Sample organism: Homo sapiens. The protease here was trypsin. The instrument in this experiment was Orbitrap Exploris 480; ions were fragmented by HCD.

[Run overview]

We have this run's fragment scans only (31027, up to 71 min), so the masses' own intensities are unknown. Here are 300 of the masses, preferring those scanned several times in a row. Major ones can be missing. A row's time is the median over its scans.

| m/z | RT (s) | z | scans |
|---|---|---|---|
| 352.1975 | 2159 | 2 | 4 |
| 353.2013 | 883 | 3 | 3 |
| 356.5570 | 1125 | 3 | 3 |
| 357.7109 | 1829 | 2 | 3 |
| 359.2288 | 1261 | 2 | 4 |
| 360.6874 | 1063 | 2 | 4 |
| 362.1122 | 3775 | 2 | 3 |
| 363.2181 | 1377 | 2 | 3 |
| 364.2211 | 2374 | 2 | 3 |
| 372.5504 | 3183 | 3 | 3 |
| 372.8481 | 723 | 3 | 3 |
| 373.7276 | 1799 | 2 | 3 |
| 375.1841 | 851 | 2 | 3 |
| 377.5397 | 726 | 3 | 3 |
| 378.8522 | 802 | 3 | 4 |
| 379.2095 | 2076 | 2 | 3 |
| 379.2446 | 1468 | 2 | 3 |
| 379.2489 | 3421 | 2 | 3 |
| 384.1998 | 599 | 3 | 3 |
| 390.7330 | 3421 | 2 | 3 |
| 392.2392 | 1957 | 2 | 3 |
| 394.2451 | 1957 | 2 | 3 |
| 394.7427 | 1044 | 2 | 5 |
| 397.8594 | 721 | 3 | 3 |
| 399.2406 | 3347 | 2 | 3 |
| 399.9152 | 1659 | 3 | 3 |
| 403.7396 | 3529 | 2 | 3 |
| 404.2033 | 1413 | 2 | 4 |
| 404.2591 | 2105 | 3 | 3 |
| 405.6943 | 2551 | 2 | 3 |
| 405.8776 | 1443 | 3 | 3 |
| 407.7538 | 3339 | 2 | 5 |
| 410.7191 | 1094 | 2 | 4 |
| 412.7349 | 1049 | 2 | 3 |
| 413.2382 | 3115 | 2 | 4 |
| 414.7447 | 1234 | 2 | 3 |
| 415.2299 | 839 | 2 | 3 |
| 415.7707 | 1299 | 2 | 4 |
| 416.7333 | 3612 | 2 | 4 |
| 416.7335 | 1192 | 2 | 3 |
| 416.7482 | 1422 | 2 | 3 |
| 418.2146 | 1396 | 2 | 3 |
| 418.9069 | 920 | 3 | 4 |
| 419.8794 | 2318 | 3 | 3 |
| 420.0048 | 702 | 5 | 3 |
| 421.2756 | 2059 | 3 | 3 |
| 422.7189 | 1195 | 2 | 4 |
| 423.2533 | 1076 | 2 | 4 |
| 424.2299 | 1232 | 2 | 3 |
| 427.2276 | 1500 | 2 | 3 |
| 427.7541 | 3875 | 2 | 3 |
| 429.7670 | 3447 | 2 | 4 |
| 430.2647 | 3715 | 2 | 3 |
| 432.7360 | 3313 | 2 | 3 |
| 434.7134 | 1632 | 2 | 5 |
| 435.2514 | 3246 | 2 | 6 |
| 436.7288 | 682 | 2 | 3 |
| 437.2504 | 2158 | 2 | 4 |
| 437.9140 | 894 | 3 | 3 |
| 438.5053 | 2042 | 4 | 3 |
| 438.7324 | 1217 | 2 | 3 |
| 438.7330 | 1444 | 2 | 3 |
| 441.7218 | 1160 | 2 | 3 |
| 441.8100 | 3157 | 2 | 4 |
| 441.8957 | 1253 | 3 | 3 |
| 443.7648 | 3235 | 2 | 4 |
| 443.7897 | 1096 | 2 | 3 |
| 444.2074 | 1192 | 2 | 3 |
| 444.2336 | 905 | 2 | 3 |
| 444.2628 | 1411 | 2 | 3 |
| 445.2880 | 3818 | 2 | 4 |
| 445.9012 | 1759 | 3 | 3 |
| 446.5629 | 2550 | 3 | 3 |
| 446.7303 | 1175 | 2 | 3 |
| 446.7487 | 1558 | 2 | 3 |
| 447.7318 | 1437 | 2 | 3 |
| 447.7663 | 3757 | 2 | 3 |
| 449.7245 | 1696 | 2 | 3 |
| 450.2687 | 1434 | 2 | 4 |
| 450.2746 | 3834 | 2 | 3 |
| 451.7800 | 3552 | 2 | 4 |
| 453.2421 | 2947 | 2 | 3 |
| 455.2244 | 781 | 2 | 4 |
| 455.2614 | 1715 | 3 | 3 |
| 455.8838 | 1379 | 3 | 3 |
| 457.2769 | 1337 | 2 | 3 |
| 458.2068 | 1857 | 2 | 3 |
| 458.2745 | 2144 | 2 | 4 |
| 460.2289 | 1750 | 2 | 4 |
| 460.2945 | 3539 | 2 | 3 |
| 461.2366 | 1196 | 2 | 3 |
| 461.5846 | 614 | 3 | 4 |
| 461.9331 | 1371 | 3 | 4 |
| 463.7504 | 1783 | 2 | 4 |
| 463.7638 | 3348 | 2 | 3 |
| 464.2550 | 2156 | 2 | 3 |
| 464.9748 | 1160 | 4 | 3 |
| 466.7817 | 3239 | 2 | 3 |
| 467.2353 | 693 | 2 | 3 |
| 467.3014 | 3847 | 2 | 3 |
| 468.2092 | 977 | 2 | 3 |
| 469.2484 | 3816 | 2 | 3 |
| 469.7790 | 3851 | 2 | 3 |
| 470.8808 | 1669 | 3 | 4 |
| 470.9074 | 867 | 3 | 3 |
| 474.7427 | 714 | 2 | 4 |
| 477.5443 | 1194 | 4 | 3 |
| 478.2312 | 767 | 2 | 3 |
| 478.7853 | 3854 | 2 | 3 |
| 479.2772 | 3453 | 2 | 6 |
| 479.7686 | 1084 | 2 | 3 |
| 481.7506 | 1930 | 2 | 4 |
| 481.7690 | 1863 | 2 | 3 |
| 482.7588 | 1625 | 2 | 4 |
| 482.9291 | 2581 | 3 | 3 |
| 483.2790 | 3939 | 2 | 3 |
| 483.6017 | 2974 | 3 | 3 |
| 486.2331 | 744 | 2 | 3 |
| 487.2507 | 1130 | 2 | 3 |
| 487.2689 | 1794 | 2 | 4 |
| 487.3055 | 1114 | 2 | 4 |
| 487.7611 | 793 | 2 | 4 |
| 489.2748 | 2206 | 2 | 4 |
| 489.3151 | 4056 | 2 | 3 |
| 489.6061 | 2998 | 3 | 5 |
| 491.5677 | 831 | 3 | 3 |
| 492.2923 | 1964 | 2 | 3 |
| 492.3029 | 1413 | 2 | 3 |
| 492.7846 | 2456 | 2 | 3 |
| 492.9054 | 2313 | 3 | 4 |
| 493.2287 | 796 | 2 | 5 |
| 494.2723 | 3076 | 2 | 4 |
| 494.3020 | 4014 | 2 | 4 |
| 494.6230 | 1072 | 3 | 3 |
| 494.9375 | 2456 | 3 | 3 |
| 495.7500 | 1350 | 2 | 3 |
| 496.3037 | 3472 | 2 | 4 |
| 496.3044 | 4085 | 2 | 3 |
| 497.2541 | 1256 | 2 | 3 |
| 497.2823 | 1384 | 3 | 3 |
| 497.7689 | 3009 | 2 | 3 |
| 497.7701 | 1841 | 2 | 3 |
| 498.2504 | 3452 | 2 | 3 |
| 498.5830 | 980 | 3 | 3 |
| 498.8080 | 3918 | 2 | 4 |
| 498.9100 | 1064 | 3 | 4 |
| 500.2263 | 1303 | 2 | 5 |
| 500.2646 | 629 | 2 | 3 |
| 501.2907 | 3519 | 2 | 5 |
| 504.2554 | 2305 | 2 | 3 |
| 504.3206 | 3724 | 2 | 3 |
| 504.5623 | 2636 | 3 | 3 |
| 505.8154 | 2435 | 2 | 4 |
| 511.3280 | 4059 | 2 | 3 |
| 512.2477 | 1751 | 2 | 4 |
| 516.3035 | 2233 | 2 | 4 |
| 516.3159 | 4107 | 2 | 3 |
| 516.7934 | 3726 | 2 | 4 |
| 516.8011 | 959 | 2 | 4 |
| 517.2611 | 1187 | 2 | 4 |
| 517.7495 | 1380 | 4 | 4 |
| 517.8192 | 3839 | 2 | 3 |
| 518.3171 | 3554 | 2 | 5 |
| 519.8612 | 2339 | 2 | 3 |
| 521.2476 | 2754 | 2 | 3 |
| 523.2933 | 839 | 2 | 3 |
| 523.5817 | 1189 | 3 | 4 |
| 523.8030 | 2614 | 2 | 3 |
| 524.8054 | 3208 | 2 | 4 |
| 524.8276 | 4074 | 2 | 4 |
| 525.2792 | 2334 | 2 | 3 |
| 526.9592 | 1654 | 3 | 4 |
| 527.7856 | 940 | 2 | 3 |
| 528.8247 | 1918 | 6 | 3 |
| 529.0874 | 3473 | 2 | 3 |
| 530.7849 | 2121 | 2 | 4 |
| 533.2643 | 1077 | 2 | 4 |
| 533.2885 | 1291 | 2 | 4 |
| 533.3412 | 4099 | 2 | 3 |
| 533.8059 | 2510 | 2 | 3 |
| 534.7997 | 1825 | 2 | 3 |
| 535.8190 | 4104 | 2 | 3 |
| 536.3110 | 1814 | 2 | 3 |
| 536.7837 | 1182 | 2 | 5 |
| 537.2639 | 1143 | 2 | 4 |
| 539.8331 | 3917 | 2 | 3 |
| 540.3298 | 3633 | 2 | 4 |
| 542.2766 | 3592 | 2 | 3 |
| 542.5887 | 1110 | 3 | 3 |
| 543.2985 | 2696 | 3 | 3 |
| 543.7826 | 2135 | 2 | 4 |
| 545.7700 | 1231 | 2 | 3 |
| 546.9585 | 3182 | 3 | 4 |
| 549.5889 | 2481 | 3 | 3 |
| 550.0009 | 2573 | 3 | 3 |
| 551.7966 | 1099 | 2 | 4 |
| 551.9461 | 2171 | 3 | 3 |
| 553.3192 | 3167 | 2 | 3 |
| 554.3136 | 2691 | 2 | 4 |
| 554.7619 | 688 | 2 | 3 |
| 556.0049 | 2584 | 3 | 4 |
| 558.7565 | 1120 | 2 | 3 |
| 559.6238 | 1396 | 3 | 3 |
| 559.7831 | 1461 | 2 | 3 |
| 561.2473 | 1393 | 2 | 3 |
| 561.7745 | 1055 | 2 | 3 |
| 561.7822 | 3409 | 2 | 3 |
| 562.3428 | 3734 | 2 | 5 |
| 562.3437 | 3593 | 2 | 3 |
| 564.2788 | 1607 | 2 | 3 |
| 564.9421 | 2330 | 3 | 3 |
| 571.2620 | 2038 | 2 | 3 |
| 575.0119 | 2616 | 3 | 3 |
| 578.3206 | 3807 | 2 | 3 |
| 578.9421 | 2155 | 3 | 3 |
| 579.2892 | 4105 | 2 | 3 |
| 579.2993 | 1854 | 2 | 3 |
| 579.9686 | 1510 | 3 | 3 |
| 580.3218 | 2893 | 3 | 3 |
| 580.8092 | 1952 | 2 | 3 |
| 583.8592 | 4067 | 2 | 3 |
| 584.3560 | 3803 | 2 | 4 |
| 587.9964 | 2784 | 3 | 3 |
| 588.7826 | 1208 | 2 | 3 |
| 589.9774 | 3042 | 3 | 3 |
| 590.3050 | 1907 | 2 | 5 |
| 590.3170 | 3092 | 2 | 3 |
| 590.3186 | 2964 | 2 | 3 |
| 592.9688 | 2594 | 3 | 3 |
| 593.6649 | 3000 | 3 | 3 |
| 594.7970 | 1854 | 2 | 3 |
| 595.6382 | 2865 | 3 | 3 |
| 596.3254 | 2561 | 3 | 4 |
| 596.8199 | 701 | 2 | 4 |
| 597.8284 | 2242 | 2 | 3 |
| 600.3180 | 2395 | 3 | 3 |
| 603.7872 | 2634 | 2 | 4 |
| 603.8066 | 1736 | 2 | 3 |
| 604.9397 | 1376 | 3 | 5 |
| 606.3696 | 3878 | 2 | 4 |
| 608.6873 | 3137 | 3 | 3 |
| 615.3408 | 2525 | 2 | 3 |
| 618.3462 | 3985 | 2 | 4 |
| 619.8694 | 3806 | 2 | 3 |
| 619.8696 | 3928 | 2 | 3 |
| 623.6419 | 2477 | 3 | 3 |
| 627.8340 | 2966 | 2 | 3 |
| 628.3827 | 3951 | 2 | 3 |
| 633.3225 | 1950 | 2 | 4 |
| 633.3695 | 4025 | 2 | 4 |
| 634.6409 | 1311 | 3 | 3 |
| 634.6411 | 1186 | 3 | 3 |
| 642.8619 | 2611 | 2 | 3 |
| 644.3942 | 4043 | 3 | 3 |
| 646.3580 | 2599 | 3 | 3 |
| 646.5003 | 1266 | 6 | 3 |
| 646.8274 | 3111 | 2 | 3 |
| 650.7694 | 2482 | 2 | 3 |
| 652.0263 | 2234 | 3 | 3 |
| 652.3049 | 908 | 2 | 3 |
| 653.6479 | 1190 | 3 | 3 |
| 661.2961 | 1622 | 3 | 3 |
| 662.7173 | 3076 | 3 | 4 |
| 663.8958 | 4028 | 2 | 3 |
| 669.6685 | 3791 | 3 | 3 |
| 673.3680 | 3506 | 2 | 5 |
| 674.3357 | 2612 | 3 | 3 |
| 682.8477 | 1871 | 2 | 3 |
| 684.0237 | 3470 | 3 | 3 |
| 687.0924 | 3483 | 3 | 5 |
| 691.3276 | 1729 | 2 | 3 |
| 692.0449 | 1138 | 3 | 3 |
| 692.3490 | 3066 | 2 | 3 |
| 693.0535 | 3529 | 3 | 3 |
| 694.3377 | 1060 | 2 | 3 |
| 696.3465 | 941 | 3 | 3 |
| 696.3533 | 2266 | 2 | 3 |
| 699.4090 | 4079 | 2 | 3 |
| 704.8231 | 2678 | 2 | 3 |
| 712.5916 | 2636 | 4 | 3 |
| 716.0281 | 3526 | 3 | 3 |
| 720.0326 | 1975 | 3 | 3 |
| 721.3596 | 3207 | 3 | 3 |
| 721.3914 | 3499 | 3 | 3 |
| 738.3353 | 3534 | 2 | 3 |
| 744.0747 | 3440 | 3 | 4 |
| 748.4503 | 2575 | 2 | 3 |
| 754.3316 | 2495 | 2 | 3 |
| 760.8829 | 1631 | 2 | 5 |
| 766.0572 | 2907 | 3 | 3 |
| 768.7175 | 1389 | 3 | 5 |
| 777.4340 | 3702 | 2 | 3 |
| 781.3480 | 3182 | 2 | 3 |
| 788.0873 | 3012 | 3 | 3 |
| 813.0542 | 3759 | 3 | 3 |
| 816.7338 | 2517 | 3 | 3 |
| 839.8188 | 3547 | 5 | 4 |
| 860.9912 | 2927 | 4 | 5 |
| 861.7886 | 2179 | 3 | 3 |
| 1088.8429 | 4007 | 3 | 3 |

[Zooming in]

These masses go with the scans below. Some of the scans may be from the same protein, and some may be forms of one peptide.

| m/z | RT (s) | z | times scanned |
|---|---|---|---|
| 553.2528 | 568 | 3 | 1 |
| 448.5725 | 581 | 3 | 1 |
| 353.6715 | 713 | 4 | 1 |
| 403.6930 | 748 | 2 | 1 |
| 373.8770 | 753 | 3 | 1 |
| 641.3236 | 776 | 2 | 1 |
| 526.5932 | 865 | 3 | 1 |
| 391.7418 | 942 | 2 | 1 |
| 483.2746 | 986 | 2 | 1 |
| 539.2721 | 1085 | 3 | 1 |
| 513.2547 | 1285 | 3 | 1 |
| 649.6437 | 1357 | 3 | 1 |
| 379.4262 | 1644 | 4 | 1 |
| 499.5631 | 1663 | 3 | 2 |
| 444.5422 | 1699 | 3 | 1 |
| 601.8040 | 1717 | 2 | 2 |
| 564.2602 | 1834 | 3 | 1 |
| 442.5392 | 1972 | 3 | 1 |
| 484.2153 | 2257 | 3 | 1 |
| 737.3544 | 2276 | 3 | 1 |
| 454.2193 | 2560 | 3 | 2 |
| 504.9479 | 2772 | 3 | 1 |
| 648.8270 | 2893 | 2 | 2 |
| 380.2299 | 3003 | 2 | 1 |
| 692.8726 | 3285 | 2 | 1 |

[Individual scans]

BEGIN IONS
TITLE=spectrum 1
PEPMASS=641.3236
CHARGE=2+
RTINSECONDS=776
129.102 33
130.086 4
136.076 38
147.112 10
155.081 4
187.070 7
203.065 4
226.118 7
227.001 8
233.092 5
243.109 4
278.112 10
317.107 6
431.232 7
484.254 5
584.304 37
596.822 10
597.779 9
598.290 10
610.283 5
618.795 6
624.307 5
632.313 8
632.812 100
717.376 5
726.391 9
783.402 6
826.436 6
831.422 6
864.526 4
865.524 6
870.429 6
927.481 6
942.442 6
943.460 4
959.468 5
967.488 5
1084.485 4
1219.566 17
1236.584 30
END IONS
Possible identities: unknown

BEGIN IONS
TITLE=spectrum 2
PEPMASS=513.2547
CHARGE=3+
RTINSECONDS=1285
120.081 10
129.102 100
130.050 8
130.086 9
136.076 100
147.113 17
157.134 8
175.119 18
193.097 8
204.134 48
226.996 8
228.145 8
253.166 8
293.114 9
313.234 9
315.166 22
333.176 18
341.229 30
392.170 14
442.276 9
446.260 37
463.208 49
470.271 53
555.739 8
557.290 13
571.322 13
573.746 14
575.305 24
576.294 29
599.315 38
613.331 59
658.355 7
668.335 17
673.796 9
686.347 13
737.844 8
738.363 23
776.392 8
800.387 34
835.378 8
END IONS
Possible identities: {"RALEESNYELEGK": "confident, 99%"}
From: Keratin, type I cytoskeletal 10 (KRT10, P13645) (or a close relative)
Explained peaks: 147.113 = y1 +K | 204.134 = y2 +G | 333.176 = y3 +E | 446.260 = y4 +L | 575.305 = y5 +E | 738.363 = y6 +Y | 228.145 = b2 +RA | 341.229 = b3 +L | 470.271 = b4 +E | 599.315 = b5 +E | 686.347 = b6 +S | 800.387 = b7 +N | 129.102 = y1-H2O | 130.086 = y1-NH3 | 315.166 = y3-H2O | 557.290 = y5-H2O | 835.378 = y7-NH3 | 668.335 = b6-H2O | 313.234 = a3 | 442.276 = a4 | 571.322 = a5 | 658.355 = a6 | 293.114 = int(YE) | 136.076 = immonium Y

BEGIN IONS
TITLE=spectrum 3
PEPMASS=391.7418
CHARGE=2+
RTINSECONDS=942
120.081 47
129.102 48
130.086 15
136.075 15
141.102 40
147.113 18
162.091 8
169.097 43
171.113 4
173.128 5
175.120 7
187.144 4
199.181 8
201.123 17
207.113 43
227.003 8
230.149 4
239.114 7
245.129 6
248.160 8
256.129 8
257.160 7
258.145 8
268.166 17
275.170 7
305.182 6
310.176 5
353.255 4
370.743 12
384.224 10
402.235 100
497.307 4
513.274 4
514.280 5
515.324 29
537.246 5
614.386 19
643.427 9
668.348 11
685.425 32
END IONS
Possible identities: {"PAVLPGTK": "confident, 99%"}
From: Transcription initiation factor TFIID subunit 4 (TAF4, O00268)
Explained peaks: 147.113 = y1 +K | 248.160 = y2 +T | 305.182 = y3 +G | 402.235 = y4 +P | 515.324 = y5 +L | 614.386 = y6 +V | 685.425 = y7 +A | 169.097 = b2 +PA | 268.166 = b3 +V | 129.102 = y1-H2O | 130.086 = y1-NH3 | 230.149 = y2-H2O | 384.224 = y4-H2O | 497.307 = y5-H2O | 141.102 = a2 | 171.113 = int(AV) | 256.129 = int(PGT)

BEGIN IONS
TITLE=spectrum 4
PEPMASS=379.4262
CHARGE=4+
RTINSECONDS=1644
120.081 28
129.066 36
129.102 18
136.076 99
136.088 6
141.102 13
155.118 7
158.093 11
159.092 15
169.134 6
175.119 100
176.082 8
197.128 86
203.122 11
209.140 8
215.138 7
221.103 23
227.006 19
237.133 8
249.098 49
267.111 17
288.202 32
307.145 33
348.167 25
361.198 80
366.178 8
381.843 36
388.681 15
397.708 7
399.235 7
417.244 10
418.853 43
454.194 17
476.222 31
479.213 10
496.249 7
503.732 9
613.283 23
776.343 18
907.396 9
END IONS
Possible identities: {"EIEHVMYHDWR": "confident, 99%"}
From: Small ribosomal subunit protein mS34 (MRPS34, P82930)
Explained peaks: 175.119 = y1 +R | 361.198 = y2 +W | 476.222 = y3 +D | 613.283 = y4 +H | 307.145 = y4++ | 776.343 = y5 +Y | 388.681 = y5++ | 907.396 = y6 +M | 454.194 = y6++ | 503.732 = y7++ +V | 381.843 = y8+++ +H | 158.093 = y1-NH3 | 215.138 = a2 | 209.140 = int(HV-CO) | 237.133 = int(HV) | 249.098 = int(EH-H2O) | 267.111 = int(EH) | 348.167 = int(EHV-H2O) | 366.178 = int(EHV) | 136.076 = immonium Y | 159.092 = immonium W

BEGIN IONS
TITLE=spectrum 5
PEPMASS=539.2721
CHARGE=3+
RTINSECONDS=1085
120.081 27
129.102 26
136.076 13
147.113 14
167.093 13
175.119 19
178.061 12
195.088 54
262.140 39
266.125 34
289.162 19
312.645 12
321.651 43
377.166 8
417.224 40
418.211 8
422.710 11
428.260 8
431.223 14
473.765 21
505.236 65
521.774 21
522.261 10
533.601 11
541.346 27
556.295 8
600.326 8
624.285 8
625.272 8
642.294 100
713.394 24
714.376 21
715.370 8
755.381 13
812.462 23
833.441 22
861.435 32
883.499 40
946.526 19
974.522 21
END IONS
Possible identities: {"KRWENFIHSENR": "confident, 99%"}
From: Casein kinase II subunit alpha' (CSNK2A2, P19784)
Explained peaks: 175.119 = y1 +R | 289.162 = y2 +N | 418.211 = y3 +E | 505.236 = y4 +S | 642.294 = y5 +H | 321.651 = y5++ | 755.381 = y6 +I | 600.326 = b4 | 714.376 = b5 +N | 861.435 = b6 +F | 431.223 = b6++ | 974.522 = b7 +I | 556.295 = b8++ +H | 624.285 = y5-H2O | 625.272 = y5-NH3 | 312.645 = y5-H2O++ | 422.710 = b6-NH3++ | 833.441 = a6 | 946.526 = a7 | 533.601 = parent-NH3+++ | 120.081 = immonium F

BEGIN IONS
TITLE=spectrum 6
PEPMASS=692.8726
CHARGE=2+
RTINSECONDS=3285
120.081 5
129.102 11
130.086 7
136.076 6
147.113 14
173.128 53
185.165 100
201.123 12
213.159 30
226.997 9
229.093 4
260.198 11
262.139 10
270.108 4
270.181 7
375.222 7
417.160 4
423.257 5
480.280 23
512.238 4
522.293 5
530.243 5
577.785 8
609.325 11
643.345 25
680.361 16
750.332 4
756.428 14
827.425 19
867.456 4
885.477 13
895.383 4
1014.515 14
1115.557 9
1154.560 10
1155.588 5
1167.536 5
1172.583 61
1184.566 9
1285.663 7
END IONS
Possible identities: {"VLGTEELYGYLK": "confident, 99%"}
From: Casein kinase II subunit alpha' (CSNK2A2, P19784)
Explained peaks: 147.113 = y1 +K | 260.198 = y2 +L | 423.257 = y3 +Y | 480.280 = y4 +G | 643.345 = y5 +Y | 756.428 = y6 +L | 885.477 = y7 +E | 1014.515 = y8 +E | 1115.557 = y9 +T | 1172.583 = y10 +G | 1285.663 = y11 +L | 213.159 = b2 +VL | 270.181 = b3 +G | 129.102 = y1-H2O | 130.086 = y1-NH3 | 867.456 = y7-H2O | 1154.560 = y10-H2O | 577.785 = y10-H2O++ | 185.165 = a2 | 417.160 = int(GTEE) | 136.076 = immonium Y

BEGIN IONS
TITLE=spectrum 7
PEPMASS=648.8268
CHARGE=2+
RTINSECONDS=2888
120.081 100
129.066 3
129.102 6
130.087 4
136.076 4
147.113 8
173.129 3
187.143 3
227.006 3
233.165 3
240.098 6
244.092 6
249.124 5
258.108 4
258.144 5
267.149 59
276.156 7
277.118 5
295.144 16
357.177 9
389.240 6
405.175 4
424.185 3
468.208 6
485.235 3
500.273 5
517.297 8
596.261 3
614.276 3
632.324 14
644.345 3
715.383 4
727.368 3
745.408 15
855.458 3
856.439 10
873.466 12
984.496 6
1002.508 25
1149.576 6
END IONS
Possible identities: {"FFEQLDQIEK": "confident, 99%"}
From: Transcription initiation factor TFIID subunit 4 (TAF4, O00268)
Explained peaks: 147.113 = y1 +K | 276.156 = y2 +E | 389.240 = y3 +I | 517.297 = y4 +Q | 632.324 = y5 +D | 745.408 = y6 +L | 873.466 = y7 +Q | 1002.508 = y8 +E | 1149.576 = y9 +F | 295.144 = b2 +FF | 424.185 = b3 +E | 129.102 = y1-H2O | 130.087 = y1-NH3 | 258.144 = y2-H2O | 500.273 = y4-NH3 | 855.458 = y7-H2O | 856.439 = y7-NH3 | 984.496 = y8-H2O | 267.149 = a2 | 240.098 = int(EQ-H2O) | 244.092 = int(DQ) | 249.124 = int(FE-CO) | 258.108 = int(EQ) | 277.118 = int(FE) | 357.177 = int(QLD) | 405.175 = int(FEQ) | 485.235 = int(QLDQ) | 120.081 = immonium F

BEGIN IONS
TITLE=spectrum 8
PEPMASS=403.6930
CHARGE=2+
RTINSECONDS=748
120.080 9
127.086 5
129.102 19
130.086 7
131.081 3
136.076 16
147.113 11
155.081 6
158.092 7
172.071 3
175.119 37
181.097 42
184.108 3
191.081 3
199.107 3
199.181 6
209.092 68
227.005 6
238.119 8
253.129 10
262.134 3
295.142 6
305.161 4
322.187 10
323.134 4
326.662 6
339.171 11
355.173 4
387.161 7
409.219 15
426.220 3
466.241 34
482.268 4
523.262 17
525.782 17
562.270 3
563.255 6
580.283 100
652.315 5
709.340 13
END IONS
Possible identities: {"EPGGGSFR": "confident, 99%"}
From: Transcription initiation factor TFIID subunit 4 (TAF4, O00268)
Explained peaks: 175.119 = y1 +R | 322.187 = y2 +F | 409.219 = y3 +S | 466.241 = y4 +G | 523.262 = y5 +G | 262.134 = y5++ | 580.283 = y6 +G | 339.171 = y7++ +P | 158.092 = y1-NH3 | 305.161 = y2-NH3 | 253.129 = y5-H2O++ | 562.270 = y6-H2O | 563.255 = y6-NH3 | 209.092 = b2-H2O | 323.134 = b4-H2O | 199.107 = a2 | 127.086 = int(PG-CO) | 155.081 = int(PG) | 172.071 = int(GGG) | 120.080 = immonium F

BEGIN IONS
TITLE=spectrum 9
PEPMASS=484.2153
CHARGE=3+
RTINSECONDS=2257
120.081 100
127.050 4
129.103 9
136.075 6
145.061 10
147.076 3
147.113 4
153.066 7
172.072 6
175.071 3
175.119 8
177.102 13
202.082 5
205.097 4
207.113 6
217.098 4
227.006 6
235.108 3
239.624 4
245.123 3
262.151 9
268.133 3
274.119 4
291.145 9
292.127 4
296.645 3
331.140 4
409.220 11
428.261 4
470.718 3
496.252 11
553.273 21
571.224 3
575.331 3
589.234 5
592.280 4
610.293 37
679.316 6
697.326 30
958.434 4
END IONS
Possible identities: {"GGGFSSGGFSGGSFSR": "confident, 99%"}
From: Keratin, type I cytoskeletal 10 (KRT10, P13645) (or a close relative)
Explained peaks: 175.119 = y1 +R | 262.151 = y2 +S | 409.220 = y3 +F | 496.252 = y4 +S | 553.273 = y5 +G | 610.293 = y6 +G | 697.326 = y7 +S | 958.434 = y10 +GGF | 172.072 = b3 +GGG | 245.123 = y2-NH3 | 239.624 = y4-H2O++ | 268.133 = y5-H2O++ | 592.280 = y6-H2O | 296.645 = y6-H2O++ | 679.316 = y7-H2O | 470.718 = y10-H2O++ | 589.234 = b8-H2O | 127.050 = int(SG-H2O) | 145.061 = int(SG) | 147.076 = int(SS-CO) | 175.071 = int(SS) | 177.102 = int(GF-CO) | 202.082 = int(SGG) | 205.097 = int(GF) | 207.113 = int(FS-CO) | 217.098 = int(FS-H2O) | 235.108 = int(FS) | 274.119 = int(GFS-H2O) | 292.127 = int(GFS) | 120.081 = immonium F

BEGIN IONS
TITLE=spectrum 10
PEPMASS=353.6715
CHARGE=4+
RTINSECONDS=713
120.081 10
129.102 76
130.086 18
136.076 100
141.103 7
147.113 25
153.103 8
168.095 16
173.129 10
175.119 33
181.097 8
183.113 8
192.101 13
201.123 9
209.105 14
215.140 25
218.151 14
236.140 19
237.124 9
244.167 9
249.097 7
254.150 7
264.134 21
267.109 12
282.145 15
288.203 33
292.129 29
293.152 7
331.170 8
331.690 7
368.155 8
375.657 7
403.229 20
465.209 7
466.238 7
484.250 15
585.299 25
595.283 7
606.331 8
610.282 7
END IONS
Possible identities: {"KN(-17.03)HEEEMKDLR": "doubtful, 35%"}
From: Keratin, type I cytoskeletal 10 (KRT10, P13645) (or a close relative), if the peptide is right
Explained peaks: 175.119 = y1 +R | 288.203 = y2 +L | 403.229 = y3 +D | 331.690 = y5++ +MK | 375.657 = b6++

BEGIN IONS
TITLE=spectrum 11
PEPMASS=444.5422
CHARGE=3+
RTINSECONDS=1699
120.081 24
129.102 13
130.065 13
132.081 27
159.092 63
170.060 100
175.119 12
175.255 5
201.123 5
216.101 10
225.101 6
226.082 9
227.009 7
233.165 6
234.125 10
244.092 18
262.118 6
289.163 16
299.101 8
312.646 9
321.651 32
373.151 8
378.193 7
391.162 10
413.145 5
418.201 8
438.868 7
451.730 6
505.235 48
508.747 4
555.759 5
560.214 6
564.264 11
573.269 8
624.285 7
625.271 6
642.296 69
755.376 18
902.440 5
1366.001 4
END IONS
Relative to scan 5, this peptide measures about 284.19 Da lighter. The peaks in common include scan 5's y1, y2, y3, y4, y5, y5++ and y6.
Possible identities: {"WENFIHSENR": "confident, 99%"}
From: Casein kinase II subunit alpha' (CSNK2A2, P19784)
Explained peaks: 175.119 = y1 +R | 289.163 = y2 +N | 418.201 = y3 +E | 505.235 = y4 +S | 642.296 = y5 +H | 321.651 = y5++ | 755.376 = y6 +I | 378.193 = y6++ | 902.440 = y7 +F | 451.730 = y7++ | 508.747 = y8++ +N | 573.269 = y9++ +E | 624.285 = y5-H2O | 625.271 = y5-NH3 | 312.646 = y5-H2O++ | 564.264 = y9-H2O++ | 413.145 = b3-NH3 | 560.214 = b4-NH3 | 438.868 = parent-NH3+++ | 226.082 = int(EN-H2O) | 234.125 = int(NF-CO) | 244.092 = int(EN) | 262.118 = int(NF) | 373.151 = int(ENF-H2O) | 391.162 = int(ENF) | 120.081 = immonium F | 159.092 = immonium W

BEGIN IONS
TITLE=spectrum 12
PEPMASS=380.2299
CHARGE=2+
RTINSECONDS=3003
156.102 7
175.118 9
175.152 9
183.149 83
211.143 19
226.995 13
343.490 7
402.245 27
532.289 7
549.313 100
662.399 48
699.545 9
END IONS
Possible identities: {"PLFGLGR": "confident, 99%"}
From: Small ribosomal subunit protein mS34 (MRPS34, P82930)
Explained peaks: 175.118 = y1 +R | 402.245 = y4 +GLG | 549.313 = y5 +F | 662.399 = y6 +L | 211.143 = b2 +PL | 532.289 = y5-NH3 | 183.149 = a2

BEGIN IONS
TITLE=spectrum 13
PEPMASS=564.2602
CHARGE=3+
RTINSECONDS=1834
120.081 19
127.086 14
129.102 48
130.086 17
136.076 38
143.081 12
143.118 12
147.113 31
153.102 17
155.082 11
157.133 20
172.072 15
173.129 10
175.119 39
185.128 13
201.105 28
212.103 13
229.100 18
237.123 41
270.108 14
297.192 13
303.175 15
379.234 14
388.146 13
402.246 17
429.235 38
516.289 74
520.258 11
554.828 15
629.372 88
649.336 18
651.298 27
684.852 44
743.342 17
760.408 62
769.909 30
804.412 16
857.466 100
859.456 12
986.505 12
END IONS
Possible identities: {"NGDTSTEEPMLNVQR": "confident, 99%"}
From: Small ribosomal subunit protein mS34 (MRPS34, P82930)
Explained peaks: 175.119 = y1 +R | 303.175 = y2 +Q | 402.246 = y3 +V | 516.289 = y4 +N | 629.372 = y5 +L | 760.408 = y6 +M | 857.466 = y7 +P | 429.235 = y7++ | 986.505 = y8 +E | 172.072 = b2 +NG | 388.146 = b4 +DT | 201.105 = int(PM-CO) | 229.100 = int(PM)

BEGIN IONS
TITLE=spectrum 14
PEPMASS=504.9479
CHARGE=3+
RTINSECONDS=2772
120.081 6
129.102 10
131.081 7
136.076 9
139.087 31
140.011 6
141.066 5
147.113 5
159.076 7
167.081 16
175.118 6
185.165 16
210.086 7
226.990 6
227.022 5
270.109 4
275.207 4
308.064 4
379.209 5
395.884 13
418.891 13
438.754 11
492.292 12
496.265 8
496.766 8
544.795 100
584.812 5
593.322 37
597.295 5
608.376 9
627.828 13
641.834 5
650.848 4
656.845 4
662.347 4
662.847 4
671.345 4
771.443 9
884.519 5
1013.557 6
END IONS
Relative to scan 6, the neutral mass is about 128.09 Da heavier. Shared peaks include that scan's y1. Moved by the same mass: that scan's y4 to 608.376 (y5 here), y5 to 771.443 (y6 here), y6 to 884.519 (y7 here), y7 to 1013.557 (y8 here).
Possible identities: {"VLGTEELYGYLKK": "confident, 99%"}
From: Casein kinase II subunit alpha' (CSNK2A2, P19784)
Explained peaks: 147.113 = y1 +K | 275.207 = y2 +K | 608.376 = y5 +GYL | 771.443 = y6 +Y | 884.519 = y7 +L | 1013.557 = y8 +E | 650.848 = y11++ +GTE | 129.102 = y1-H2O | 641.834 = y11-H2O++ | 185.165 = a2 | 136.076 = immonium Y

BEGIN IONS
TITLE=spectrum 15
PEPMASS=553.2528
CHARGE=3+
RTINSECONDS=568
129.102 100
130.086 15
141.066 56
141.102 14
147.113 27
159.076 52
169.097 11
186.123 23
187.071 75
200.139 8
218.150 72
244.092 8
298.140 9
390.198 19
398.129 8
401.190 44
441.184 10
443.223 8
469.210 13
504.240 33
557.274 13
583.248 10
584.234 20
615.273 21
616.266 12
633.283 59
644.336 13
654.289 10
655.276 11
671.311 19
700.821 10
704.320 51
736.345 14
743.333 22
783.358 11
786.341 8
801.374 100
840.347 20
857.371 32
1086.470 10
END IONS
Possible identities: {"ADAGKEGNNPAENGDAK": "confident, 99%"}
From: Non-histone chromosomal protein HMG-17 (HMGN2, P05204)
Explained peaks: 147.113 = y1 +K | 218.150 = y2 +A | 390.198 = y4 +GD | 504.240 = y5 +N | 633.283 = y6 +E | 704.320 = y7 +A | 801.374 = y8 +P | 401.190 = y8++ | 1086.470 = y11 +GNN | 700.821 = y14++ +GKE | 736.345 = y15++ +A | 187.071 = b2 +AD | 443.223 = b5 +AGK | 743.333 = b8 +EGN | 857.371 = b9 +N | 129.102 = y1-H2O | 130.086 = y1-NH3 | 200.139 = y2-H2O | 615.273 = y6-H2O | 783.358 = y8-H2O | 840.347 = b9-NH3 | 654.289 = b14-H2O++ | 159.076 = a2 | 141.102 = int(PA-CO) | 169.097 = int(PA) | 186.123 = int(GK) | 244.092 = int(EN) | 298.140 = int(PAE) | 584.234 = int(PAENGD)

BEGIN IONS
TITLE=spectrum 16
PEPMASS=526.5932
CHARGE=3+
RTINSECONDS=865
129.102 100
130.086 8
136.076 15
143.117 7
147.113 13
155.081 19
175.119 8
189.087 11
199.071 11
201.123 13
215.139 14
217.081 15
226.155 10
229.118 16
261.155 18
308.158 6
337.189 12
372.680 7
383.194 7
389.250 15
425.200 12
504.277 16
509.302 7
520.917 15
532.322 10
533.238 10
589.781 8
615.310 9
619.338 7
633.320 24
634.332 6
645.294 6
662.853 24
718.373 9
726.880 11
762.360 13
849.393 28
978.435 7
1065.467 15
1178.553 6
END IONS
Possible identities: none found

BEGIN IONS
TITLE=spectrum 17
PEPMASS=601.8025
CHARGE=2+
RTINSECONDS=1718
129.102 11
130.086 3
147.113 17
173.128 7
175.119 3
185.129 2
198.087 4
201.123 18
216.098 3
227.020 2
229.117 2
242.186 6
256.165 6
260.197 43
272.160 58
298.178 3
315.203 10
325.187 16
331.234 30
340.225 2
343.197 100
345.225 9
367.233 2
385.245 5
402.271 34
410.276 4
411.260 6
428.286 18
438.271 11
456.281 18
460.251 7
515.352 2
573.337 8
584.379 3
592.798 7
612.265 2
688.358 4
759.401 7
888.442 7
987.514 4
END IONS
Possible identities: no peptide assigned

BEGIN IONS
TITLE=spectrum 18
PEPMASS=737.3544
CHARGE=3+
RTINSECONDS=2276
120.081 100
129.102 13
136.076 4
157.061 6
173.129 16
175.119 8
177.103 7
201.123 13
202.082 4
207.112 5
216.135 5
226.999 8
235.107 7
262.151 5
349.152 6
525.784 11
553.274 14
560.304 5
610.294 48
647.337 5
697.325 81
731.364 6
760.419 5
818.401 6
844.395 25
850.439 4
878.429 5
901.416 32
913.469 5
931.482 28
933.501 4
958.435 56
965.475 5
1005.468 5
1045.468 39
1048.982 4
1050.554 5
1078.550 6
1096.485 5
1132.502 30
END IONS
Against scan 9, this peptide measures about 759.42 Da heavier. Shared peaks include that scan's y1, y2, y5, y6, y7 and y10. Shifted by that mass: that scan's b3 to 931.482 (b11 here).
Possible identities: {"ISSSKGSLGGGFSSGGFSGGSFSR": "confident, 99%"}
From: Keratin, type I cytoskeletal 10 (KRT10, P13645) (or a close relative)
Explained peaks: 175.119 = y1 +R | 262.151 = y2 +S | 553.274 = y5 +GSF | 610.294 = y6 +G | 697.325 = y7 +S | 844.395 = y8 +F | 901.416 = y9 +G | 958.435 = y10 +G | 1045.468 = y11 +S | 1132.502 = y12 +S | 1005.468 = y22++ | 1048.982 = y23++ +S | 201.123 = b2 +IS | 560.304 = b6 | 647.337 = b7 +S | 760.419 = b8 +L | 931.482 = b11 +GGG | 1078.550 = b12 +F | 913.469 = b11-H2O | 173.129 = a2 | 1050.554 = a12 | 202.082 = int(SGG) | 207.112 = int(FS-CO) | 216.135 = int(SK) | 235.107 = int(FS) | 349.152 = int(GGFS) | 120.081 = immonium F

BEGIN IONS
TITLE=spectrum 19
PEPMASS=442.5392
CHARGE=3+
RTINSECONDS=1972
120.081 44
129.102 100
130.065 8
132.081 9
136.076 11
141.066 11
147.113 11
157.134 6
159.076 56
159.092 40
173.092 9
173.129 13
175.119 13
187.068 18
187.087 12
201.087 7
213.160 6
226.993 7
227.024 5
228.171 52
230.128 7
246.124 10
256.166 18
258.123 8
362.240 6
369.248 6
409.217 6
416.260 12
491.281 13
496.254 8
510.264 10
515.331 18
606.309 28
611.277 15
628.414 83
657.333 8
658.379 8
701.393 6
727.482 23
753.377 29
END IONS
Possible identities: {"DAEAWFN(+0.98)EKSK": "confident, 99%"}
From: Keratin, type I cytoskeletal 10 (KRT10, P13645) (or a close relative)
Explained peaks: 147.113 = y1 +K | 362.240 = y3 +KS | 491.281 = y4 +E | 606.309 = y5 +N(+0.98) | 753.377 = y6 +F | 187.068 = b2 +DA | 129.102 = y1-H2O | 159.076 = a2 | 120.081 = immonium F | 159.092 = immonium W

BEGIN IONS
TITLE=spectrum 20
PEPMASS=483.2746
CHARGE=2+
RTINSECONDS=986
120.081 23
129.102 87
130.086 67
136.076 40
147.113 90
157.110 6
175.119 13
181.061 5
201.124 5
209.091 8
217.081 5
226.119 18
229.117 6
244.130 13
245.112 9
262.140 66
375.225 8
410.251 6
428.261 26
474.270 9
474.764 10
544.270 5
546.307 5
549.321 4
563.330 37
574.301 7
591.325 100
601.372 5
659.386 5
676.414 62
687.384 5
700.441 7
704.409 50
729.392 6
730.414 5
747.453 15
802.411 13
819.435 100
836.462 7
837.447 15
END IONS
Possible identities: {"RLASYLDK": "confident, 98%"}
From: Keratin, type I cytoskeletal 10 (KRT10, P13645) (or a close relative)
Explained peaks: 147.113 = y1 +K | 262.140 = y2 +D | 375.225 = y3 +L | 428.261 = b4 | 591.325 = b5 +Y | 704.409 = b6 +L | 819.435 = b7 +D | 129.102 = y1-H2O | 130.086 = y1-NH3 | 244.130 = y2-H2O | 245.112 = y2-NH3 | 410.251 = b4-H2O | 574.301 = b5-NH3 | 687.384 = b6-NH3 | 802.411 = b7-NH3 | 563.330 = a5 | 676.414 = a6 | 474.270 = parent-H2O++ | 474.764 = parent-NH3++ | 201.124 = int(LD-CO) | 229.117 = int(LD) | 136.076 = immonium Y

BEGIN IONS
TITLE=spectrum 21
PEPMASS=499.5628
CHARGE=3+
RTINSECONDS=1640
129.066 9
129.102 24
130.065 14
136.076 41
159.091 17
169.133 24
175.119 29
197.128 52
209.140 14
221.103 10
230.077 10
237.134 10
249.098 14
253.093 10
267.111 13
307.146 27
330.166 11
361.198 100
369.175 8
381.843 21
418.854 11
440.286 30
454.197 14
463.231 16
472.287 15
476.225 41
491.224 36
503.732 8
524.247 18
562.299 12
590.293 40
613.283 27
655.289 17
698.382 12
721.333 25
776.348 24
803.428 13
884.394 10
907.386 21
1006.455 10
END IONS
Possible identities: {"E(-18.01)IEHVMYHDWR": "tentative, 45%", "EIE(-18.01)HVMYHDWR": "tentative, 45%"}
From: Small ribosomal subunit protein mS34 (MRPS34, P82930)
Explained peaks (best match): 175.119 = y1 +R | 361.198 = y2 +W | 476.225 = y3 +D | 613.283 = y4 +H | 307.146 = y4++ | 776.348 = y5 +Y | 907.386 = y6 +M | 454.197 = y6++ | 1006.455 = y7 +V | 503.732 = y7++ | 381.843 = y8+++ +H | 491.224 = b4 | 590.293 = b5 +V | 721.333 = b6 +M | 884.394 = b7 +Y | 197.128 = a2 | 463.231 = a4 | 562.299 = a5 | 209.140 = int(HV-CO) | 237.134 = int(HV) | 249.098 = int(EH-H2O) | 253.093 = int(HD) | 267.111 = int(EH) | 136.076 = immonium Y | 159.091 = immonium W

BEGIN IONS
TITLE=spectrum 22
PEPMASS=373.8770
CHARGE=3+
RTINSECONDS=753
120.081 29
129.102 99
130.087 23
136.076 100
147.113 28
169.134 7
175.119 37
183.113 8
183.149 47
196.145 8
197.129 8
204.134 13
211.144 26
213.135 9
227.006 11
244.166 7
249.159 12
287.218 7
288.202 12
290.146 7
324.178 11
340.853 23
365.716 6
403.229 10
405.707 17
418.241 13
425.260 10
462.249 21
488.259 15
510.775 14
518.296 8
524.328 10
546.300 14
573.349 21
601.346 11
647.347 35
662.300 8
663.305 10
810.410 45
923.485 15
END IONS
Possible identities: {"VPLYTQKDR": "confident, 99%"}
From: Tudor-interacting repair regulator protein (NUDT16L1, Q9BRJ7)
Explained peaks: 175.119 = y1 +R | 290.146 = y2 +D | 418.241 = y3 +K | 546.300 = y4 +Q | 647.347 = y5 +T | 324.178 = y5++ | 810.410 = y6 +Y | 405.707 = y6++ | 462.249 = y7++ +L | 510.775 = y8++ +P | 340.853 = y8+++ | 197.129 = b2 +VP | 169.134 = a2 | 183.149 = int(PL-CO) | 211.144 = int(PL) | 136.076 = immonium Y

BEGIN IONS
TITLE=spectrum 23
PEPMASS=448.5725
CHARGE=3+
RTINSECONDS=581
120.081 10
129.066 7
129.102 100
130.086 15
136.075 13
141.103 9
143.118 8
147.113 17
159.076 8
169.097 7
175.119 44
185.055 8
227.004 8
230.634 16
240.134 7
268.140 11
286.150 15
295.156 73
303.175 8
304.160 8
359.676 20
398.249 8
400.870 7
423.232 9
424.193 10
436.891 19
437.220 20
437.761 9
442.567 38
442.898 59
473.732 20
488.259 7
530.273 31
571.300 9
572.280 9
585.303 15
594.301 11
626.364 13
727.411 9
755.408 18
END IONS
Possible identities: {"QRIVEEERER": "confident, 99%"}
From: Coiled-coil domain-containing protein 137 (CCDC137, Q6PK04)
Explained peaks: 175.119 = y1 +R | 304.160 = y2 +E | 230.634 = y3++ +R | 295.156 = y4++ +E | 359.676 = y5++ +E | 424.193 = y6++ +E | 473.732 = y7++ +V | 530.273 = y8++ +I | 398.249 = b3 +QRI | 626.364 = b5 +VE | 755.408 = b6 +E | 585.303 = b9++ +ERE | 286.150 = y2-H2O | 571.300 = y4-H2O | 572.280 = y4-NH3 | 268.140 = b2-NH3 | 727.411 = a6 | 442.567 = parent-H2O+++ | 442.898 = parent-NH3+++

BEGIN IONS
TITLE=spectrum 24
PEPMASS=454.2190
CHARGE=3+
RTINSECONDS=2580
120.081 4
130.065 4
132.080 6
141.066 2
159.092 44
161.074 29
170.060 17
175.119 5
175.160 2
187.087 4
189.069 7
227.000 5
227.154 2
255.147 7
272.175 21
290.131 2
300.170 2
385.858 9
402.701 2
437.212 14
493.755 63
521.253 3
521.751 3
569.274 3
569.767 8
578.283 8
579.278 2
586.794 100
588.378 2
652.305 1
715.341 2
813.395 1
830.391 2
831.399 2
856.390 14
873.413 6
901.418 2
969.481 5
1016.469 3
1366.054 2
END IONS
Possible identities: not identified

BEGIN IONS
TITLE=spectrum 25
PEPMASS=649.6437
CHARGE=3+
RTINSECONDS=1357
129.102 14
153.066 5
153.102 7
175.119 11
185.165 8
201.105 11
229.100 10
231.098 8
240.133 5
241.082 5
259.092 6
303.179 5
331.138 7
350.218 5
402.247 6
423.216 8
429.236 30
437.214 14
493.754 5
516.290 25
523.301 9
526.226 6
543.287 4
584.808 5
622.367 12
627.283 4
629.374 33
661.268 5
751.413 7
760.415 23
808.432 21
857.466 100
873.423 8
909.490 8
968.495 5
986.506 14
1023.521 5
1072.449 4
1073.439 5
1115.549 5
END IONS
Against scan 13, this peptide measures about 256.15 Da heavier. Shared peaks include scan 13's y2, y3, y4, y5, y6, y7, y7++ and y8.
Possible identities: {"QKNGDTSTEEPMLNVQR": "confident, 99%"}
From: Small ribosomal subunit protein mS34 (MRPS34, P82930)
Explained peaks: 175.119 = y1 +R | 303.179 = y2 +Q | 402.247 = y3 +V | 516.290 = y4 +N | 629.374 = y5 +L | 760.415 = y6 +M | 857.466 = y7 +P | 429.236 = y7++ | 986.506 = y8 +E | 493.754 = y8++ | 1115.549 = y9 +E | 968.495 = y8-H2O | 240.133 = b2-NH3 | 526.226 = b5-NH3 | 1072.449 = b10-H2O | 1073.439 = b10-NH3 | 201.105 = int(PM-CO) | 229.100 = int(PM) | 231.098 = int(TE) | 241.082 = int(EE-H2O) | 259.092 = int(EE)

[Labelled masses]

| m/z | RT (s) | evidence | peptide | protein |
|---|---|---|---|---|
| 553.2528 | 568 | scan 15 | ADAGKEGNNPAENGDAK | HMGN2 |
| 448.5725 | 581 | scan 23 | QRIVEEERER | CCDC137 |
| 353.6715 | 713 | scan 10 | KN(-17.03)HEEEMKDLR (only a guess) | KRT10 (or a close relative), if the peptide is right |
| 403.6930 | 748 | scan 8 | EPGGGSFR | TAF4 |
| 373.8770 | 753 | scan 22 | VPLYTQKDR | NUDT16L1 |
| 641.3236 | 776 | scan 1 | unknown | - |
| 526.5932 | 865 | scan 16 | unknown | - |
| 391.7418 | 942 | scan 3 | PAVLPGTK | TAF4 |
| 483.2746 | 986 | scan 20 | RLASYLDK | KRT10 (or a close relative) |
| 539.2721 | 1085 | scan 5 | KRWENFIHSENR | CSNK2A2 |
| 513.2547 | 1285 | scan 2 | RALEESNYELEGK | KRT10 (or a close relative) |
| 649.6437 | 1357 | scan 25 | QKNGDTSTEEPMLNVQR | MRPS34 |
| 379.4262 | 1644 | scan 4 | EIEHVMYHDWR | MRPS34 |
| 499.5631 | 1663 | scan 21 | E(-18.01)IEHVMYHDWR (site uncertain) | MRPS34 |
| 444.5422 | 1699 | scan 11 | WENFIHSENR | CSNK2A2 |
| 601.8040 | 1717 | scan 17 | unknown | - |
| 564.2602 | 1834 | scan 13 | NGDTSTEEPMLNVQR | MRPS34 |
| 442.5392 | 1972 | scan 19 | DAEAWFN(+0.98)EKSK | KRT10 (or a close relative) |
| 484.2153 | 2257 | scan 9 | GGGFSSGGFSGGSFSR | KRT10 (or a close relative) |
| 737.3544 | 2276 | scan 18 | ISSSKGSLGGGFSSGGFSGGSFSR | KRT10 (or a close relative) |
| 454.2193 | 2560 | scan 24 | unknown | - |
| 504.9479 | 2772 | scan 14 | VLGTEELYGYLKK | CSNK2A2 |
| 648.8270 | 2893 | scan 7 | FFEQLDQIEK | TAF4 |
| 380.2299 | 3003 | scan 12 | PLFGLGR | MRPS34 |
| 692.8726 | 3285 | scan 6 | VLGTEELYGYLK | CSNK2A2 |

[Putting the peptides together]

- Scans 2, 9, 18, 19 and 20: 5 peptides of Keratin, type I cytoskeletal 10 (KRT10, P13645). These scans cover residues 36-59, 156-163, 165-177 and 335-345 of its 584 residues. 1 of the peptides could also come from a close relative. Scan 10 may belong here too.
- Scans 3, 7 and 8: 3 peptides of Transcription initiation factor TFIID subunit 4 (TAF4, O00268). These scans cover residues 796-803, 822-829 and 946-955 of its 1085 residues.
- Scans 4, 12, 13, 21 and 25: 4 peptides of Small ribosomal subunit protein mS34 (MRPS34, P82930). These scans cover residues 72-78, 130-140 and 179-195 of its 218 residues.
- Scans 5, 6, 11 and 14: 4 peptides of Casein kinase II subunit alpha' (CSNK2A2, P19784). These scans cover residues 249-261 and 280-291 of its 350 residues.